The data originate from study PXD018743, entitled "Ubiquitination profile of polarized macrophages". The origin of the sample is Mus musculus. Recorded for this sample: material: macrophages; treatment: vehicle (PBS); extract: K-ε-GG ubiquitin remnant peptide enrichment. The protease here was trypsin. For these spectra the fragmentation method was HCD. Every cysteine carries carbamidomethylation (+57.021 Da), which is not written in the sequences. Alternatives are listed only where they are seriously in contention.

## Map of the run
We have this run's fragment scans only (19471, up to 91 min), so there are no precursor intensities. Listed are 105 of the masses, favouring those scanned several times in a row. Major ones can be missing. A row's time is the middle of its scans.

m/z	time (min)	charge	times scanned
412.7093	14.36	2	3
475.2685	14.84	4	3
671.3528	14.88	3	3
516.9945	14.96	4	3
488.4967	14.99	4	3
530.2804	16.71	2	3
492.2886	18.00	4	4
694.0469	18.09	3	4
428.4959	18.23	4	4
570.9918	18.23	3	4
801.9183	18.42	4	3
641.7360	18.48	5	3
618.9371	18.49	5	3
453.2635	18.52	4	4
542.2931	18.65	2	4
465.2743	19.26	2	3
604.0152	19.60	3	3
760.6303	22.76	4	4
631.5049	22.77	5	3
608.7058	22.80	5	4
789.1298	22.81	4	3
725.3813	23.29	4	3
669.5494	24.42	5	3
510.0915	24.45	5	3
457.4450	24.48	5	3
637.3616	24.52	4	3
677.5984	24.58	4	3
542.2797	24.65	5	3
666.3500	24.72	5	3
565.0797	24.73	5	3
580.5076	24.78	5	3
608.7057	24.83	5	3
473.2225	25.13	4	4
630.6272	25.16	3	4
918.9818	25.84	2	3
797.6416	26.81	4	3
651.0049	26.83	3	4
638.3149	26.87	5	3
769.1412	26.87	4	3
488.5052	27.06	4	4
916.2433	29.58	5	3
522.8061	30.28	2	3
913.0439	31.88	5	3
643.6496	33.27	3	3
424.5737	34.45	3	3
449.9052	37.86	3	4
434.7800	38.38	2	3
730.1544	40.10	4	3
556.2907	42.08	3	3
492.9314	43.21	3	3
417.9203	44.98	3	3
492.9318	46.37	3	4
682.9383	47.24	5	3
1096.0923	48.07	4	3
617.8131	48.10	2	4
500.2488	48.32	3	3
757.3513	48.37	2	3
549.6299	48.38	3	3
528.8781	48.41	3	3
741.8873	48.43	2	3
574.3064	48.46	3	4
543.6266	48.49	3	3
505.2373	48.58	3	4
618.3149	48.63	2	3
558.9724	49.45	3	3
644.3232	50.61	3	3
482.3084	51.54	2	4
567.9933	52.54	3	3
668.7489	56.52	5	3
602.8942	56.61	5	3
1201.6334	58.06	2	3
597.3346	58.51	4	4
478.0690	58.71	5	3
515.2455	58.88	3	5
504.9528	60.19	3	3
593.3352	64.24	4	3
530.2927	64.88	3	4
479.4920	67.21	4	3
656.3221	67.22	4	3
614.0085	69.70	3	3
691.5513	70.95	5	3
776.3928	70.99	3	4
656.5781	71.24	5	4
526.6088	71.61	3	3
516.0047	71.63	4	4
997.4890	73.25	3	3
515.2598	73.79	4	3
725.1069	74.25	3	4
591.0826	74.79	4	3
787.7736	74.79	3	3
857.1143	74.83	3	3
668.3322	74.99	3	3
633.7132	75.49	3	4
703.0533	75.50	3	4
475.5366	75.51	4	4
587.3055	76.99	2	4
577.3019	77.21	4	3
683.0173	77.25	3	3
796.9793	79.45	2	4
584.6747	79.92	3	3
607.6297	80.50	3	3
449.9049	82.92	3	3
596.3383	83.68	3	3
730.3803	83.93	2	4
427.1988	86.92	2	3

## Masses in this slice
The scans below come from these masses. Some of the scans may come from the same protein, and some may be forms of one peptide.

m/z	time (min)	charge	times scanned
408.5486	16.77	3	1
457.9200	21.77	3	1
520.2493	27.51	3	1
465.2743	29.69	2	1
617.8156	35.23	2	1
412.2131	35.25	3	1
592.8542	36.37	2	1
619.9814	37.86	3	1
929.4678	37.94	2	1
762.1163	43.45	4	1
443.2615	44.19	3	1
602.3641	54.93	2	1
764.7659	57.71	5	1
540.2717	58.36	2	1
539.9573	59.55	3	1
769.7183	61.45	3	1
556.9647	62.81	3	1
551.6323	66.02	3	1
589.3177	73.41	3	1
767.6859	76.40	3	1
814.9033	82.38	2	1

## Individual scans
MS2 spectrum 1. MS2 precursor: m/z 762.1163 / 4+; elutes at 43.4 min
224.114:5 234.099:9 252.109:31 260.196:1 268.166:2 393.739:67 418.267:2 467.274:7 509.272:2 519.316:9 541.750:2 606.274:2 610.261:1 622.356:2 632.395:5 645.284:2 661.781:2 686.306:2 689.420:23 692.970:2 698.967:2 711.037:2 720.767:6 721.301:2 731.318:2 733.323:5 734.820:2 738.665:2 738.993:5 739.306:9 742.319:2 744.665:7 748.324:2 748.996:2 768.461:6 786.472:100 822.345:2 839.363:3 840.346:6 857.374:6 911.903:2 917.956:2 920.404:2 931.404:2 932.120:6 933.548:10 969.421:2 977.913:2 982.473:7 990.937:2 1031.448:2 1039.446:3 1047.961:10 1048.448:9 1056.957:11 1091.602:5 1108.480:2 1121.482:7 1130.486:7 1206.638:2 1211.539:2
Suggested sequence: GGHPSSSETK(+114.04)EEQNKEDGTFPGLTGTLK
How sure: fairly confident
Peak labels: 224.114 is a3, 234.099 is b3-H2O, 252.109 is b3, 260.196 is y2, 268.166 is internal PGL, 393.739 is y8²⁺, 418.267 is y4, 467.274 is y9²⁺, 519.316 is y5, 541.750 is b10²⁺, 606.274 is b11²⁺, 610.261 is b7, 632.395 is y6, 661.781 is b12-H2O²⁺, 689.420 is y7, 721.301 is b8-H2O, 734.820 is b13²⁺, 739.306 is b8, 768.461 is y8-H2O, 786.472 is y8, 822.345 is b9-H2O, 840.346 is b9, 911.903 is b16-NH3²⁺, 917.956 is y17²⁺, 920.404 is b16²⁺, 932.120 is y25³⁺, 933.548 is y9, 969.421 is b17-NH3²⁺, 977.913 is b17²⁺, 982.473 is y18²⁺, 1047.961 is b19-H2O²⁺, 1048.448 is b19-NH3²⁺, 1056.957 is b19²⁺, 1091.602 is y11, 1121.482 is b20-H2O²⁺, 1130.486 is b20²⁺, 1206.638 is y12, 1211.539 is b11

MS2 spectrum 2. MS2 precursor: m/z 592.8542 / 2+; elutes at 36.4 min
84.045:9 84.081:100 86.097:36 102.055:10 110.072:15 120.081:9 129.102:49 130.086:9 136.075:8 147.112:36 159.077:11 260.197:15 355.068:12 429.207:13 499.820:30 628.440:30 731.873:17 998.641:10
Suggested sequence: GEK(+114.04)QGVVLLK
How sure: fairly confident
Peak labels: 84.045 is imm E-H2O, 84.081 is imm K-NH3, 86.097 is imm L/I, 102.055 is imm E, 129.102 is y1-H2O, 130.086 is y1-NH3, 147.112 is y1, 159.077 is a2, 260.197 is y2, 429.207 is b3, 499.820 is y8²⁺, 628.440 is y6, 998.641 is y8

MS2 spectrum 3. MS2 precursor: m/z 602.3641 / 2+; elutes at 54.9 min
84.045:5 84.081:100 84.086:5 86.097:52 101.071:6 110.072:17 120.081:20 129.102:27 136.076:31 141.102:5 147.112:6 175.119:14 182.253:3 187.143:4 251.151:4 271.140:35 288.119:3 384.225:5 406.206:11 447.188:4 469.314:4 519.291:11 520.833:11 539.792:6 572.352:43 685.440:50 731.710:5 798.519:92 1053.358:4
Suggested sequence: YK(+114.04)LLGGLAVR
How sure: confident
Peak labels: 86.097 is imm L/I, 136.076 is imm Y, 175.119 is y1, 406.206 is b2, 469.314 is internal K(+114.04)LL, 519.291 is b3, 520.833 is y9²⁺, 572.352 is y6, 685.440 is y7, 798.519 is y8

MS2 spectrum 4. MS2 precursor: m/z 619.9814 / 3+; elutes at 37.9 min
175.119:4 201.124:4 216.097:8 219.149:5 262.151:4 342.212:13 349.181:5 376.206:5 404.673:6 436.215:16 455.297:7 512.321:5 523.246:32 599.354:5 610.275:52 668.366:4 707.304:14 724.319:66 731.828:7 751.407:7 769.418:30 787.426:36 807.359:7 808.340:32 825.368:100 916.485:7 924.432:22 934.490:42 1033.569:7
Suggested sequence: K(+114.04)VLGSSTFVTNSSSSSR
How sure: confident
Peak labels: 175.119 is y1, 201.124 is internal VT, 216.097 is internal TN, 219.149 is b3-H2O²⁺, 262.151 is y2, 342.212 is b2, 349.181 is y3, 404.673 is y8-NH3²⁺, 436.215 is y4, 455.297 is b3, 512.321 is b4, 523.246 is y5, 599.354 is b5, 610.275 is y6, 668.366 is b6-H2O, 707.304 is y7-NH3, 724.319 is y7, 769.418 is b7-H2O, 787.426 is b7, 807.359 is y8-H2O, 808.340 is y8-NH3, 825.368 is y8, 916.485 is b8-H2O, 924.432 is y9, 934.490 is b8, 1033.569 is b9

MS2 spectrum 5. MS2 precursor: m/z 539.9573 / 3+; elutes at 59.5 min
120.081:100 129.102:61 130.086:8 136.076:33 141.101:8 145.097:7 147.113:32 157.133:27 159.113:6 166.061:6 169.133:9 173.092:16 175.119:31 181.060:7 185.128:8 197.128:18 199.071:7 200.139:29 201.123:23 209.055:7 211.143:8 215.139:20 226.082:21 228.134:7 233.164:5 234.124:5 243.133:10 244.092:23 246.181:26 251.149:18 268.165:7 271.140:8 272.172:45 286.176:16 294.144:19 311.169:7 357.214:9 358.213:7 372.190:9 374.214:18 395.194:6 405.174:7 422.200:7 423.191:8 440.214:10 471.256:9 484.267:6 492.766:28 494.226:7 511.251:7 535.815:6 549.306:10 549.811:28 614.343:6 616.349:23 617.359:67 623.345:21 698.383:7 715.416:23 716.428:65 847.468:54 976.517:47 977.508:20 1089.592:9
Suggested sequence: ENLTALEMVK(+114.04)EVK
How sure: confident
Peak labels: 129.102 is y1-H2O, 130.086 is y1-NH3, 147.113 is y1, 226.082 is b2-H2O, 244.092 is b2, 246.181 is y2, 268.165 is internal LTA-H2O, 286.176 is internal LTA, 357.214 is y3-H2O, 440.214 is b4-H2O, 471.256 is internal VK(+114.04)E, 511.251 is b5-H2O, 617.359 is y4, 716.428 is y5, 847.468 is y6, 976.517 is y7, 1089.592 is y8

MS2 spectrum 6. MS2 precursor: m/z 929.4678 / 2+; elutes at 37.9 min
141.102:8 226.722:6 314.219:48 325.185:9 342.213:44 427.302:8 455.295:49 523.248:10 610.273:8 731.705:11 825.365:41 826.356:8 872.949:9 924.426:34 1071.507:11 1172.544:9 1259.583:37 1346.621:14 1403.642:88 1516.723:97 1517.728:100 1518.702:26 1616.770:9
Same neutral mass as scan 4, at another charge and at about the same time. The peaks in common include that scan's b2, b3, y5, y6, y8 and y9.
Suggested sequence: K(+114.04)VLGSSTFVTNSSSSSR
How sure: confident
Peak labels: 314.219 is a2, 325.185 is b2-NH3, 342.213 is b2, 427.302 is a3, 455.295 is b3, 523.248 is y5, 610.273 is y6, 825.365 is y8, 924.426 is y9, 1071.507 is y10, 1172.544 is y11, 1259.583 is y12, 1346.621 is y13, 1403.642 is y14, 1516.723 is y15, 1517.728 is y15 iso1

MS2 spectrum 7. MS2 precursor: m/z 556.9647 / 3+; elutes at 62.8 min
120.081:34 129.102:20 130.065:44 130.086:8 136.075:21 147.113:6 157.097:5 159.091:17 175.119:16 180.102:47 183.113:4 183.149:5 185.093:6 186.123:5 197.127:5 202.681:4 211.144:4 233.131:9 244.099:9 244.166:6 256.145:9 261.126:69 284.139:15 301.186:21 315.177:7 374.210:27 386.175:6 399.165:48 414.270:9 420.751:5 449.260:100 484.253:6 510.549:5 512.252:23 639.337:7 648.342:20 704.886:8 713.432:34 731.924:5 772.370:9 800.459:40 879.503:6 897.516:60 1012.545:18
Suggested sequence: IM(+15.99)LPWDPSGK(+114.04)IGPK
How sure: confident
Peak labels: 129.102 is y1-H2O, 130.086 is y1-NH3, 147.113 is y1, 157.097 is internal PS-CO, 159.091 is imm W, 183.149 is internal LP-CO, 185.093 is internal PS, 197.127 is b2-CH4SO, 211.144 is internal LP, 233.131 is a2, 244.166 is y2, 256.145 is internal PW-CO, 261.126 is b2, 284.139 is internal PW, 301.186 is y3, 374.210 is b3, 399.165 is internal PWD, 414.270 is y4, 449.260 is y8²⁺, 484.253 is internal PSGK(+114.04), 512.252 is internal LPWD, 639.337 is b5-H2O, 648.342 is y11²⁺, 704.886 is y12²⁺, 713.432 is y6, 772.370 is b6, 800.459 is y7, 879.503 is y8-H2O, 897.516 is y8, 1012.545 is y9

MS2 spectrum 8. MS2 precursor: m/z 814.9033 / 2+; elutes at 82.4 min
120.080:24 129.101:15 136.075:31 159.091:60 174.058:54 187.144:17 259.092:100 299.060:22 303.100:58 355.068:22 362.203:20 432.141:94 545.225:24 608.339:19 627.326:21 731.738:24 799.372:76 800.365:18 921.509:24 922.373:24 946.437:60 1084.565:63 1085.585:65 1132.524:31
Suggested sequence: (+42.01)-MEEIYAK(+114.04)FVSQK
How sure: confident
Peak labels: 120.080 is imm F, 129.101 is y1-H2O, 136.075 is imm Y, 174.058 is b1, 259.092 is internal EE, 303.100 is b2, 362.203 is y3, 432.141 is b3, 545.225 is b4, 608.339 is y5, 921.509 is y7, 1084.565 is y8

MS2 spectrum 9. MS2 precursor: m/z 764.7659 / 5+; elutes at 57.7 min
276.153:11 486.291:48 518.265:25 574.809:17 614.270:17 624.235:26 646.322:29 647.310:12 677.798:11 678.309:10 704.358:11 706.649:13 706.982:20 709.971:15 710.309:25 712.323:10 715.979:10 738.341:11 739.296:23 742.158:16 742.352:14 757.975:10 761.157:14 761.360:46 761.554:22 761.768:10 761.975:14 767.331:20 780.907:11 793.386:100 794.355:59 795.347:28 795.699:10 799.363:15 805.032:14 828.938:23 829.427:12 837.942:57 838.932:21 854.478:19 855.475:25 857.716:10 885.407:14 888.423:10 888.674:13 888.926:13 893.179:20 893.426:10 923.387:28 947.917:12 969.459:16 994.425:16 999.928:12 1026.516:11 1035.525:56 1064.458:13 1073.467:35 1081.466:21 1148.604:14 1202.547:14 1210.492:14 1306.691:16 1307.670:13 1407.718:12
Suggested sequence: GGHPSSSETKEEQNKEDGTFPGLTGTLK(+114.04)FCPLEK
How sure: fairly confident
Peak labels: 276.153 is y2, 486.291 is y4, 518.265 is y7²⁺, 574.809 is y8²⁺, 614.270 is b17³⁺, 646.322 is y5, 677.798 is b13²⁺, 704.358 is y11²⁺, 715.979 is b20³⁺, 739.296 is b8, 761.157 is precursor-H2O⁵⁺, 761.360 is precursor-NH3⁵⁺, 761.554 is precursor-NH3⁵⁺ iso1, 767.331 is b22³⁺, 780.907 is y13-NH3²⁺, 793.386 is y6, 805.032 is b23³⁺, 828.938 is y14-H2O²⁺, 829.427 is y14-NH3²⁺, 837.942 is y14²⁺, 857.716 is b25³⁺, 999.928 is b19²⁺, 1035.525 is y7, 1064.458 is b20-H2O²⁺, 1073.467 is b20²⁺, 1148.604 is y8, 1306.691 is y10, 1407.718 is y11

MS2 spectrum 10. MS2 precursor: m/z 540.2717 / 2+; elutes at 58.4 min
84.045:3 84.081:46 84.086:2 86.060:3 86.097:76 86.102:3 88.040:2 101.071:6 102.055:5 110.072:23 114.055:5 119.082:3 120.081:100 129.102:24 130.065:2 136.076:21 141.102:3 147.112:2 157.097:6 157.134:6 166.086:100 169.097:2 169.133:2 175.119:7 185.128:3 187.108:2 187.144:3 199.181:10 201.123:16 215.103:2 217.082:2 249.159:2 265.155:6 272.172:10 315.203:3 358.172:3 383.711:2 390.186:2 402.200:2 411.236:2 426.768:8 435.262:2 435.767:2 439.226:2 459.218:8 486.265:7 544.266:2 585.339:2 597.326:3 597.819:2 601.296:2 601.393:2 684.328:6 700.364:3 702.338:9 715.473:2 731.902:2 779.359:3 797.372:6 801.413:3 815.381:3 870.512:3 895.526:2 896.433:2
Suggested sequence: not identified

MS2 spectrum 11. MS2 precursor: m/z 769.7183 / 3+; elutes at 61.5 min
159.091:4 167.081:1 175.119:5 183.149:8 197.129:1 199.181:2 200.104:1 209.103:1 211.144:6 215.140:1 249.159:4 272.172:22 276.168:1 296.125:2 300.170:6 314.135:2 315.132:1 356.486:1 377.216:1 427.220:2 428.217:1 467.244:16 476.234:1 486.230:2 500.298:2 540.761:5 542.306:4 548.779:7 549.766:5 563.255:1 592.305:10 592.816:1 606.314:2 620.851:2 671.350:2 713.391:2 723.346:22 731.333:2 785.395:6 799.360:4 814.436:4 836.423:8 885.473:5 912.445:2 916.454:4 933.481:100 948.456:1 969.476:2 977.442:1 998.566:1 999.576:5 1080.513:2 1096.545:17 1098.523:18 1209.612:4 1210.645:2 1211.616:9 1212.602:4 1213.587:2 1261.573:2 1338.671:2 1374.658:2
Suggested sequence: LWK(+114.04)ENPSEIYPIMNTTTR
How sure: confident
Peak labels: 159.091 is imm W, 175.119 is y1, 183.149 is internal PI-CO, 211.144 is internal PI, 272.172 is a2, 276.168 is y2, 296.125 is internal PSE-H2O, 300.170 is b2, 314.135 is internal PSE, 377.216 is y3, 427.220 is internal PSEI, 467.244 is y8²⁺, 476.234 is b7-H2O²⁺, 486.230 is internal K(+114.04)EN, 540.761 is b8-H2O²⁺, 542.306 is b3, 548.779 is y9²⁺, 549.766 is b8²⁺, 592.305 is y5, 606.314 is b9²⁺, 671.350 is b4, 723.346 is y6, 785.395 is b5, 836.423 is y7, 916.454 is y8-NH3, 933.481 is y8, 969.476 is b7, 1080.513 is b8-H2O, 1096.545 is y9, 1098.523 is b8, 1209.612 is y10, 1211.616 is b9, 1338.671 is y11, 1374.658 is b10

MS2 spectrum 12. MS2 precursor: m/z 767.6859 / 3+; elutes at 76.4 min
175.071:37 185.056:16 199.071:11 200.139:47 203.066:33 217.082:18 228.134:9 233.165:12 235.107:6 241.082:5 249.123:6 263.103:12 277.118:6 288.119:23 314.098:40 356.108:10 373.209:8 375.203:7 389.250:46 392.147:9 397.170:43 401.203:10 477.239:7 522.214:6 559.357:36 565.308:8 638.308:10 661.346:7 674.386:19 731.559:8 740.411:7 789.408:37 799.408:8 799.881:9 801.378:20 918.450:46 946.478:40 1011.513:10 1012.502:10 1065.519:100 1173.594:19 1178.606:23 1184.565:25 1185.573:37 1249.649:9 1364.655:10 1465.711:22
Suggested sequence: DSEEDFLTDAIFEDDGIK(+114.04)K
How sure: fairly confident
Peak labels: 175.071 is a2, 185.056 is b2-H2O, 199.071 is internal SE-H2O, 203.066 is b2, 217.082 is internal SE, 235.107 is internal DF-CO, 249.123 is internal FE-CO, 263.103 is internal DF, 277.118 is internal FE, 288.119 is internal TDA, 314.098 is b3-H2O, 389.250 is y2, 392.147 is internal EDF, 401.203 is internal LTDA, 559.357 is y4, 674.386 is y5, 789.408 is y6, 918.450 is y7, 1065.519 is y8, 1178.606 is y9, 1249.649 is y10, 1364.655 is y11, 1465.711 is y12

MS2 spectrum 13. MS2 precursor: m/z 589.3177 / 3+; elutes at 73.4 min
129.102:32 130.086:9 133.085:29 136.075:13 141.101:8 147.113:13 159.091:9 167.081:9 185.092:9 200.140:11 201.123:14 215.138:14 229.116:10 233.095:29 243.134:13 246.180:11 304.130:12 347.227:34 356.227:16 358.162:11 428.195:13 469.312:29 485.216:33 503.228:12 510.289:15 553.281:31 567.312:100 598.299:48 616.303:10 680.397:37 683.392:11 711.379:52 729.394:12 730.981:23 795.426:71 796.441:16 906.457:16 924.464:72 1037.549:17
Suggested sequence: EMK(+114.04)LLLEDLGYTVK
How sure: confident
Peak labels: 129.102 is y1-H2O, 130.086 is y1-NH3, 136.075 is imm Y, 147.113 is y1, 201.123 is internal TV, 215.138 is internal LE-CO, 229.116 is internal DL, 233.095 is a2, 243.134 is internal LE, 246.180 is y2, 347.227 is y3, 356.227 is internal K(+114.04)L, 358.162 is internal LED, 469.312 is internal K(+114.04)LL, 485.216 is b3-H2O, 503.228 is b3, 510.289 is y4, 567.312 is y5, 598.299 is b4-H2O, 680.397 is y6, 711.379 is b5-H2O, 729.394 is b5, 795.426 is y7, 906.457 is y8-H2O, 924.464 is y8, 1037.549 is y9

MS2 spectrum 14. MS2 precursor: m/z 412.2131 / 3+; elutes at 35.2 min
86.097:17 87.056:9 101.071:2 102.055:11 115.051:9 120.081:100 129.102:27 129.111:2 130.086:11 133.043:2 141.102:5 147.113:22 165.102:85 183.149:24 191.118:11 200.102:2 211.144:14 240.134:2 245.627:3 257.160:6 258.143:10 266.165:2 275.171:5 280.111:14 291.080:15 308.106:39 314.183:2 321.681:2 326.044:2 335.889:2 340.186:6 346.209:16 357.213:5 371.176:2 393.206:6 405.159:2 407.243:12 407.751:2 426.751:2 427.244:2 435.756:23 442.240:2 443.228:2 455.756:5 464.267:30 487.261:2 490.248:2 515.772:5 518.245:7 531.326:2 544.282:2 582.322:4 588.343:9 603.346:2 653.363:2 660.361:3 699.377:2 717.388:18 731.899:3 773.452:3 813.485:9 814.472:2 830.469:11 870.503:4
Suggested sequence: FCPLEK(+114.04)AQK
How sure: confident
Peak labels: 86.097 is imm L/I, 101.071 is imm Q, 102.055 is imm E, 120.081 is imm F, 129.102 is y1-H2O, 130.086 is y1-NH3, 133.043 is imm C(cam), 147.113 is y1, 183.149 is internal PL-CO, 200.102 is internal AQ, 211.144 is internal PL, 257.160 is y2-H2O, 258.143 is y2-NH3, 275.171 is y2, 280.111 is a2, 308.106 is b2, 314.183 is internal K(+114.04)A, 340.186 is internal PLE, 346.209 is y3, 371.176 is internal CPL, 405.159 is b3, 442.240 is internal K(+114.04)AQ, 443.228 is internal EK(+114.04)A, 455.756 is y7-NH3²⁺, 464.267 is y7²⁺, 490.248 is a4, 518.245 is b4, 544.282 is y8²⁺, 582.322 is internal PLEK(+114.04), 588.343 is y4, 653.363 is internal PLEK(+114.04)A, 699.377 is y5-H2O, 717.388 is y5, 830.469 is y6

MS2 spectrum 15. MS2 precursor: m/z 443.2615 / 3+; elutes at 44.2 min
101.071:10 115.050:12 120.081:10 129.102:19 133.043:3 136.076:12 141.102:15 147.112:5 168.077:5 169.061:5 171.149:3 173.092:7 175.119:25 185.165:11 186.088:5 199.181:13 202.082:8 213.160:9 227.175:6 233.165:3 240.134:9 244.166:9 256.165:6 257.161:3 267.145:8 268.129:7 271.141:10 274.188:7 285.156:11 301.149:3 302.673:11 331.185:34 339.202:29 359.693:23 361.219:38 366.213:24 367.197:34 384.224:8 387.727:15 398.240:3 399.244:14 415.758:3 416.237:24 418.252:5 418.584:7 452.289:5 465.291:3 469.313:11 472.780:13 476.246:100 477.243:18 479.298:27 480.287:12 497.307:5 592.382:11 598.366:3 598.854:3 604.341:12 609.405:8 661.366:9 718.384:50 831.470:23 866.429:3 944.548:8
Suggested sequence: QGVVLLK(+114.04)DSVR
How sure: confident
Peak labels: 101.071 is a1, 168.077 is b2-H2O, 169.061 is b2-NH3, 175.119 is y1, 185.165 is internal VL-CO, 186.088 is b2, 199.181 is internal LL-CO, 213.160 is internal VL, 227.175 is internal LL, 256.165 is internal GVV, 257.161 is a3, 267.145 is b3-H2O, 268.129 is b3-NH3, 274.188 is y2, 285.156 is b3, 359.693 is y5²⁺, 361.219 is y3, 366.213 is b4-H2O, 367.197 is b4-NH3, 384.224 is b4, 416.237 is y6²⁺, 418.252 is b7-NH3²⁺, 469.313 is a5, 472.780 is y7²⁺, 476.246 is y4, 479.298 is b5-H2O, 497.307 is b5, 592.382 is b6-H2O, 718.384 is y5, 831.470 is y6, 944.548 is y7

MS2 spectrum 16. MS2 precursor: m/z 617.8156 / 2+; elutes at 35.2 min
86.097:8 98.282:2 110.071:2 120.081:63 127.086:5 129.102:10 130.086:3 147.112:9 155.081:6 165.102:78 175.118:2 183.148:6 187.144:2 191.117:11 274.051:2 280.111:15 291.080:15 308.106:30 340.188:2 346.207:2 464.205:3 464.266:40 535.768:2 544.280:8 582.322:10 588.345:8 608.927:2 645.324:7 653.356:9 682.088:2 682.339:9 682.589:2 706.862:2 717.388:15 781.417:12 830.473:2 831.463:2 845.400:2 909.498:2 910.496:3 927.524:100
Same neutral mass as scan 14, at another charge and at about the same time. Shared peaks include that scan's b2, y1, y3, y4, y5, y6, y7²⁺ and y8²⁺.
Suggested sequence: FCPLEK(+114.04)AQK
How sure: confident
Peak labels: 86.097 is imm L/I, 120.081 is imm F, 129.102 is y1-H2O, 130.086 is y1-NH3, 147.112 is y1, 280.111 is a2, 308.106 is b2, 340.188 is internal PLE, 346.207 is y3, 464.266 is y7²⁺, 544.280 is y8²⁺, 582.322 is internal PLEK(+114.04), 588.345 is y4, 653.356 is internal PLEK(+114.04)A, 717.388 is y5, 781.417 is internal PLEK(+114.04)AQ, 830.473 is y6, 910.496 is y7-NH3, 927.524 is y7

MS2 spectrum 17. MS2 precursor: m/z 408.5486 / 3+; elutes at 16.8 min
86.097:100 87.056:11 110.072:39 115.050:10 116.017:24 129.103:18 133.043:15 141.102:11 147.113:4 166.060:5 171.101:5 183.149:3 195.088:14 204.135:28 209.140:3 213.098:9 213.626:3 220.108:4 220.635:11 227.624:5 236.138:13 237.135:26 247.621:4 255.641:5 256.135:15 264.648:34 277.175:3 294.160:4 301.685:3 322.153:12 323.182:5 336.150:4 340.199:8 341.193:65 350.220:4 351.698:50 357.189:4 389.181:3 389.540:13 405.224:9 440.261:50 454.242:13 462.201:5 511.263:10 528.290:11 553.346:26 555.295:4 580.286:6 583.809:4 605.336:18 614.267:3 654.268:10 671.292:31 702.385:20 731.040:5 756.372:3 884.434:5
Suggested sequence: not identified

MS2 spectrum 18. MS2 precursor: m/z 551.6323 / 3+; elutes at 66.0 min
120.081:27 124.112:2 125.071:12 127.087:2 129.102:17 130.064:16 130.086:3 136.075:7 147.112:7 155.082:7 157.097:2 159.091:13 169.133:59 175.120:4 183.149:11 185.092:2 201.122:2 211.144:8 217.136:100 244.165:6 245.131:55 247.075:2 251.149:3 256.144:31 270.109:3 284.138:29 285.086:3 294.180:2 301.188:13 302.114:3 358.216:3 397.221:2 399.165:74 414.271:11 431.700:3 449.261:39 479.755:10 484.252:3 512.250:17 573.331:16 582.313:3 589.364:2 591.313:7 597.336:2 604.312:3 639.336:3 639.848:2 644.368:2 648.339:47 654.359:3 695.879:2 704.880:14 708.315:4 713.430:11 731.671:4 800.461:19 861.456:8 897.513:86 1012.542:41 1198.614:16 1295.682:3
Compared with scan 7, this peptide measures about 16.00 Da lighter. Shared peaks include scan 7's y4, y6, y7, y8, y8²⁺, y9, y11²⁺ and y12²⁺. Shifted by that mass: that scan's b2 to 245.131, b3 to 358.216.
Suggested sequence: IMLPWDPSGK(+114.04)IGPK
How sure: confident
Peak labels: 127.087 is internal GP-CO, 129.102 is y1-H2O, 130.086 is y1-NH3, 147.112 is y1, 155.082 is internal GP, 157.097 is internal PS-CO, 159.091 is imm W, 183.149 is internal LP-CO, 185.092 is internal PS, 211.144 is internal LP, 217.136 is a2, 244.165 is y2, 245.131 is b2, 256.144 is internal PW-CO, 284.138 is internal PW, 301.188 is y3, 302.114 is internal WD, 358.216 is b3, 397.221 is internal LPW, 399.165 is internal PWD, 414.271 is y4, 449.261 is y8²⁺, 484.252 is internal PSGK(+114.04), 512.250 is internal LPWD, 597.336 is internal PSGK(+114.04)I, 639.336 is y11-H2O²⁺, 648.339 is y11²⁺, 654.359 is internal PSGK(+114.04)IG, 695.879 is y12-H2O²⁺, 704.880 is y12²⁺, 713.430 is y6, 800.461 is y7, 897.513 is y8, 1012.542 is y9, 1198.614 is y10, 1295.682 is y11

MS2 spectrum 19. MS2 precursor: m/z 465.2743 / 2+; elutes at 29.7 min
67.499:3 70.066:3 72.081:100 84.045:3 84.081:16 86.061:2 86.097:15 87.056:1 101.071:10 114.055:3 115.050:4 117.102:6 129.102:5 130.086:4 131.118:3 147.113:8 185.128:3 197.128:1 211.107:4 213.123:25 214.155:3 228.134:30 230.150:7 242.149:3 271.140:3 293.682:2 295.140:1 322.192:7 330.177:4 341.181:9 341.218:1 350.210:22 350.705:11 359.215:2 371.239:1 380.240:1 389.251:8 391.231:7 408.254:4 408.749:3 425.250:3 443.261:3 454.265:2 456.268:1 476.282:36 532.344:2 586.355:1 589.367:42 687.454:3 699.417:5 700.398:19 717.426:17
Suggested sequence: (+42.01)-AVQISK(+114.04)K
How sure: confident
Peak labels: 72.081 is imm V, 84.045 is imm Q-NH3, 84.081 is imm K-NH3, 86.061 is a1, 86.097 is imm L/I, 101.071 is imm Q, 114.055 is b1, 129.102 is y1-H2O, 130.086 is y1-NH3, 147.113 is y1, 185.128 is a2, 213.123 is b2, 214.155 is internal QI-CO, 228.134 is internal VQ, 242.149 is internal QI, 330.177 is internal SK(+114.04), 341.181 is b3, 341.218 is internal VQI, 350.210 is y5-H2O²⁺, 350.705 is y5-NH3²⁺, 359.215 is y5²⁺, 371.239 is y2-H2O, 389.251 is y2, 408.749 is y6²⁺, 425.250 is internal ISK(+114.04)-H2O, 443.261 is internal ISK(+114.04), 454.265 is b4, 456.268 is precursor-H2O²⁺, 476.282 is y3, 589.367 is y4, 699.417 is y5-H2O, 700.398 is y5-NH3, 717.426 is y5

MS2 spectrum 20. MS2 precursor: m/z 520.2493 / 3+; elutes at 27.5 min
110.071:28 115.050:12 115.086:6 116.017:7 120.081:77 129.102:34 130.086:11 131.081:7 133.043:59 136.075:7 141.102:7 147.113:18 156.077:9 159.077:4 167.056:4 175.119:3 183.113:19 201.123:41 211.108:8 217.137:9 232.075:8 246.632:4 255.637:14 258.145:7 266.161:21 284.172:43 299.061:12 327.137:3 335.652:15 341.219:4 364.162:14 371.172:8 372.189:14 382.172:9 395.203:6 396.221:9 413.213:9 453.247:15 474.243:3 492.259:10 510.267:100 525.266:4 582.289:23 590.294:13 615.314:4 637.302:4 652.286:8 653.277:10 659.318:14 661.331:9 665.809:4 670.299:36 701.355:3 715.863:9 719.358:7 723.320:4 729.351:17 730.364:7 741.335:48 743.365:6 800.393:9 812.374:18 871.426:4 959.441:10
Suggested sequence: EVK(+114.04)EFAACPEHK
How sure: confident
Peak labels: 110.071 is imm H, 120.081 is imm F, 129.102 is y1-H2O, 130.086 is y1-NH3, 133.043 is imm C(cam), 147.113 is y1, 201.123 is a2, 211.108 is b2-H2O, 232.075 is internal AC, 246.632 is y4-H2O²⁺, 255.637 is y4²⁺, 266.161 is y2-H2O, 284.172 is y2, 327.137 is y5-NH3²⁺, 335.652 is y5²⁺, 364.162 is internal PEH, 371.172 is y6²⁺, 372.189 is internal K(+114.04)E, 395.203 is y3-H2O, 413.213 is y3, 453.247 is b3-H2O, 492.259 is y4-H2O, 510.267 is y4, 582.289 is b4-H2O, 590.294 is internal K(+114.04)EFA, 652.286 is y5-H2O, 653.277 is y5-NH3, 665.809 is y10²⁺, 670.299 is y5, 723.320 is y6-H2O, 729.351 is b5-H2O, 741.335 is y6, 800.393 is b6-H2O, 812.374 is y7, 871.426 is b7-H2O, 959.441 is y8

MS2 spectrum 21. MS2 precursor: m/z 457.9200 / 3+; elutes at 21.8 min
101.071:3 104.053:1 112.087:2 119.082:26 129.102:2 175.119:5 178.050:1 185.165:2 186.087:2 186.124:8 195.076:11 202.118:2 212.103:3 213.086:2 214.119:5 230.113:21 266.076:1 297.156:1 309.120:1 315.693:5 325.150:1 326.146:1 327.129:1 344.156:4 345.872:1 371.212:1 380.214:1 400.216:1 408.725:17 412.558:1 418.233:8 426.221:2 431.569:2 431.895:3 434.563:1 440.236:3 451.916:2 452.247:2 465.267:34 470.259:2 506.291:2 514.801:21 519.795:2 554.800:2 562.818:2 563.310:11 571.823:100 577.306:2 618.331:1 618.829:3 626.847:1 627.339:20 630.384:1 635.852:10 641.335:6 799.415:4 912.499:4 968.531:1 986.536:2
Suggested sequence: TQNVLGEK(+114.04)GRR
How sure: confident
Peak labels: 101.071 is imm Q, 112.087 is imm R-NH3, 175.119 is y1, 186.124 is internal NV-CO, 202.118 is a2, 212.103 is b2-H2O, 213.086 is b2-NH3, 214.119 is internal NV, 230.113 is b2, 315.693 is y4²⁺, 326.146 is b3-H2O, 327.129 is b3-NH3, 344.156 is b3, 371.212 is y3-NH3, 380.214 is y5²⁺, 400.216 is y6-NH3²⁺, 408.725 is y6²⁺, 451.916 is precursor-H2O³⁺, 452.247 is precursor-NH3³⁺, 465.267 is y7²⁺, 506.291 is y8-NH3²⁺, 514.801 is y8²⁺, 562.818 is y9-H2O²⁺, 563.310 is y9-NH3²⁺, 571.823 is y9²⁺, 626.847 is y10-H2O²⁺, 627.339 is y10-NH3²⁺, 630.384 is y4, 635.852 is y10²⁺, 799.415 is y6-NH3, 912.499 is y7-NH3

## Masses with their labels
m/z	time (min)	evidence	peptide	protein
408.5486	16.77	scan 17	no label	-
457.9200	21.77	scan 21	TQNVLGEK(+114.04)GRR	Rps3
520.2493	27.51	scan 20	EVK(+114.04)EFAACPEHK	Casp1
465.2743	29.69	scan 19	(+42.01)-AVQISK(+114.04)K	Rps3
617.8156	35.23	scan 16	FCPLEK(+114.04)AQK	Casp1
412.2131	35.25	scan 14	FCPLEK(+114.04)AQK	Casp1
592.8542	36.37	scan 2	GEK(+114.04)QGVVLLK	Casp1
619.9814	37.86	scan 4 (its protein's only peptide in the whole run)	K(+114.04)VLGSSTFVTNSSSSSR	Pclaf (rests on one peptide)
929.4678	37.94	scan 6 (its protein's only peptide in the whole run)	K(+114.04)VLGSSTFVTNSSSSSR	Pclaf (rests on one peptide)
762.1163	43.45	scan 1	GGHPSSSETK(+114.04)EEQNKEDGTFPGLTGTLK	Casp1
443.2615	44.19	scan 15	QGVVLLK(+114.04)DSVR	Casp1
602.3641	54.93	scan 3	YK(+114.04)LLGGLAVR	Rps3
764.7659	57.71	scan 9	GGHPSSSETKEEQNKEDGTFPGLTGTLK(+114.04)FCPLEK	Casp1
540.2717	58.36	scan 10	no label	-
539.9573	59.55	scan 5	ENLTALEMVK(+114.04)EVK	Casp1
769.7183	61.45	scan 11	LWK(+114.04)ENPSEIYPIMNTTTR	Casp1
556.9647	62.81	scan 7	IM(+15.99)LPWDPSGK(+114.04)IGPK	Rps3
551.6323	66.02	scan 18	IMLPWDPSGK(+114.04)IGPK	Rps3
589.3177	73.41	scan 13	EMK(+114.04)LLLEDLGYTVK	Casp1
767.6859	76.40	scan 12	DSEEDFLTDAIFEDDGIK(+114.04)K	Casp1
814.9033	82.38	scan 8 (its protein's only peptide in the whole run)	(+42.01)-MEEIYAK(+114.04)FVSQK	Nup43 (rests on one peptide)

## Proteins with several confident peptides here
- Scans 1, 2, 5, 9, 11, 12, 13, 14, 15, 16 and 20: 10 peptides of Caspase-1 (Casp1, P29452). These scans cover residues 106-160, 187-200, 203-224 and 286-318 of its 402 residues.
- Scans 3, 7, 18, 19 and 21: 4 peptides of Small ribosomal subunit protein uS3 (Rps3, P62908). These scans cover residues 2-8, 55-65, 107-116 and 188-201 of its 243 residues.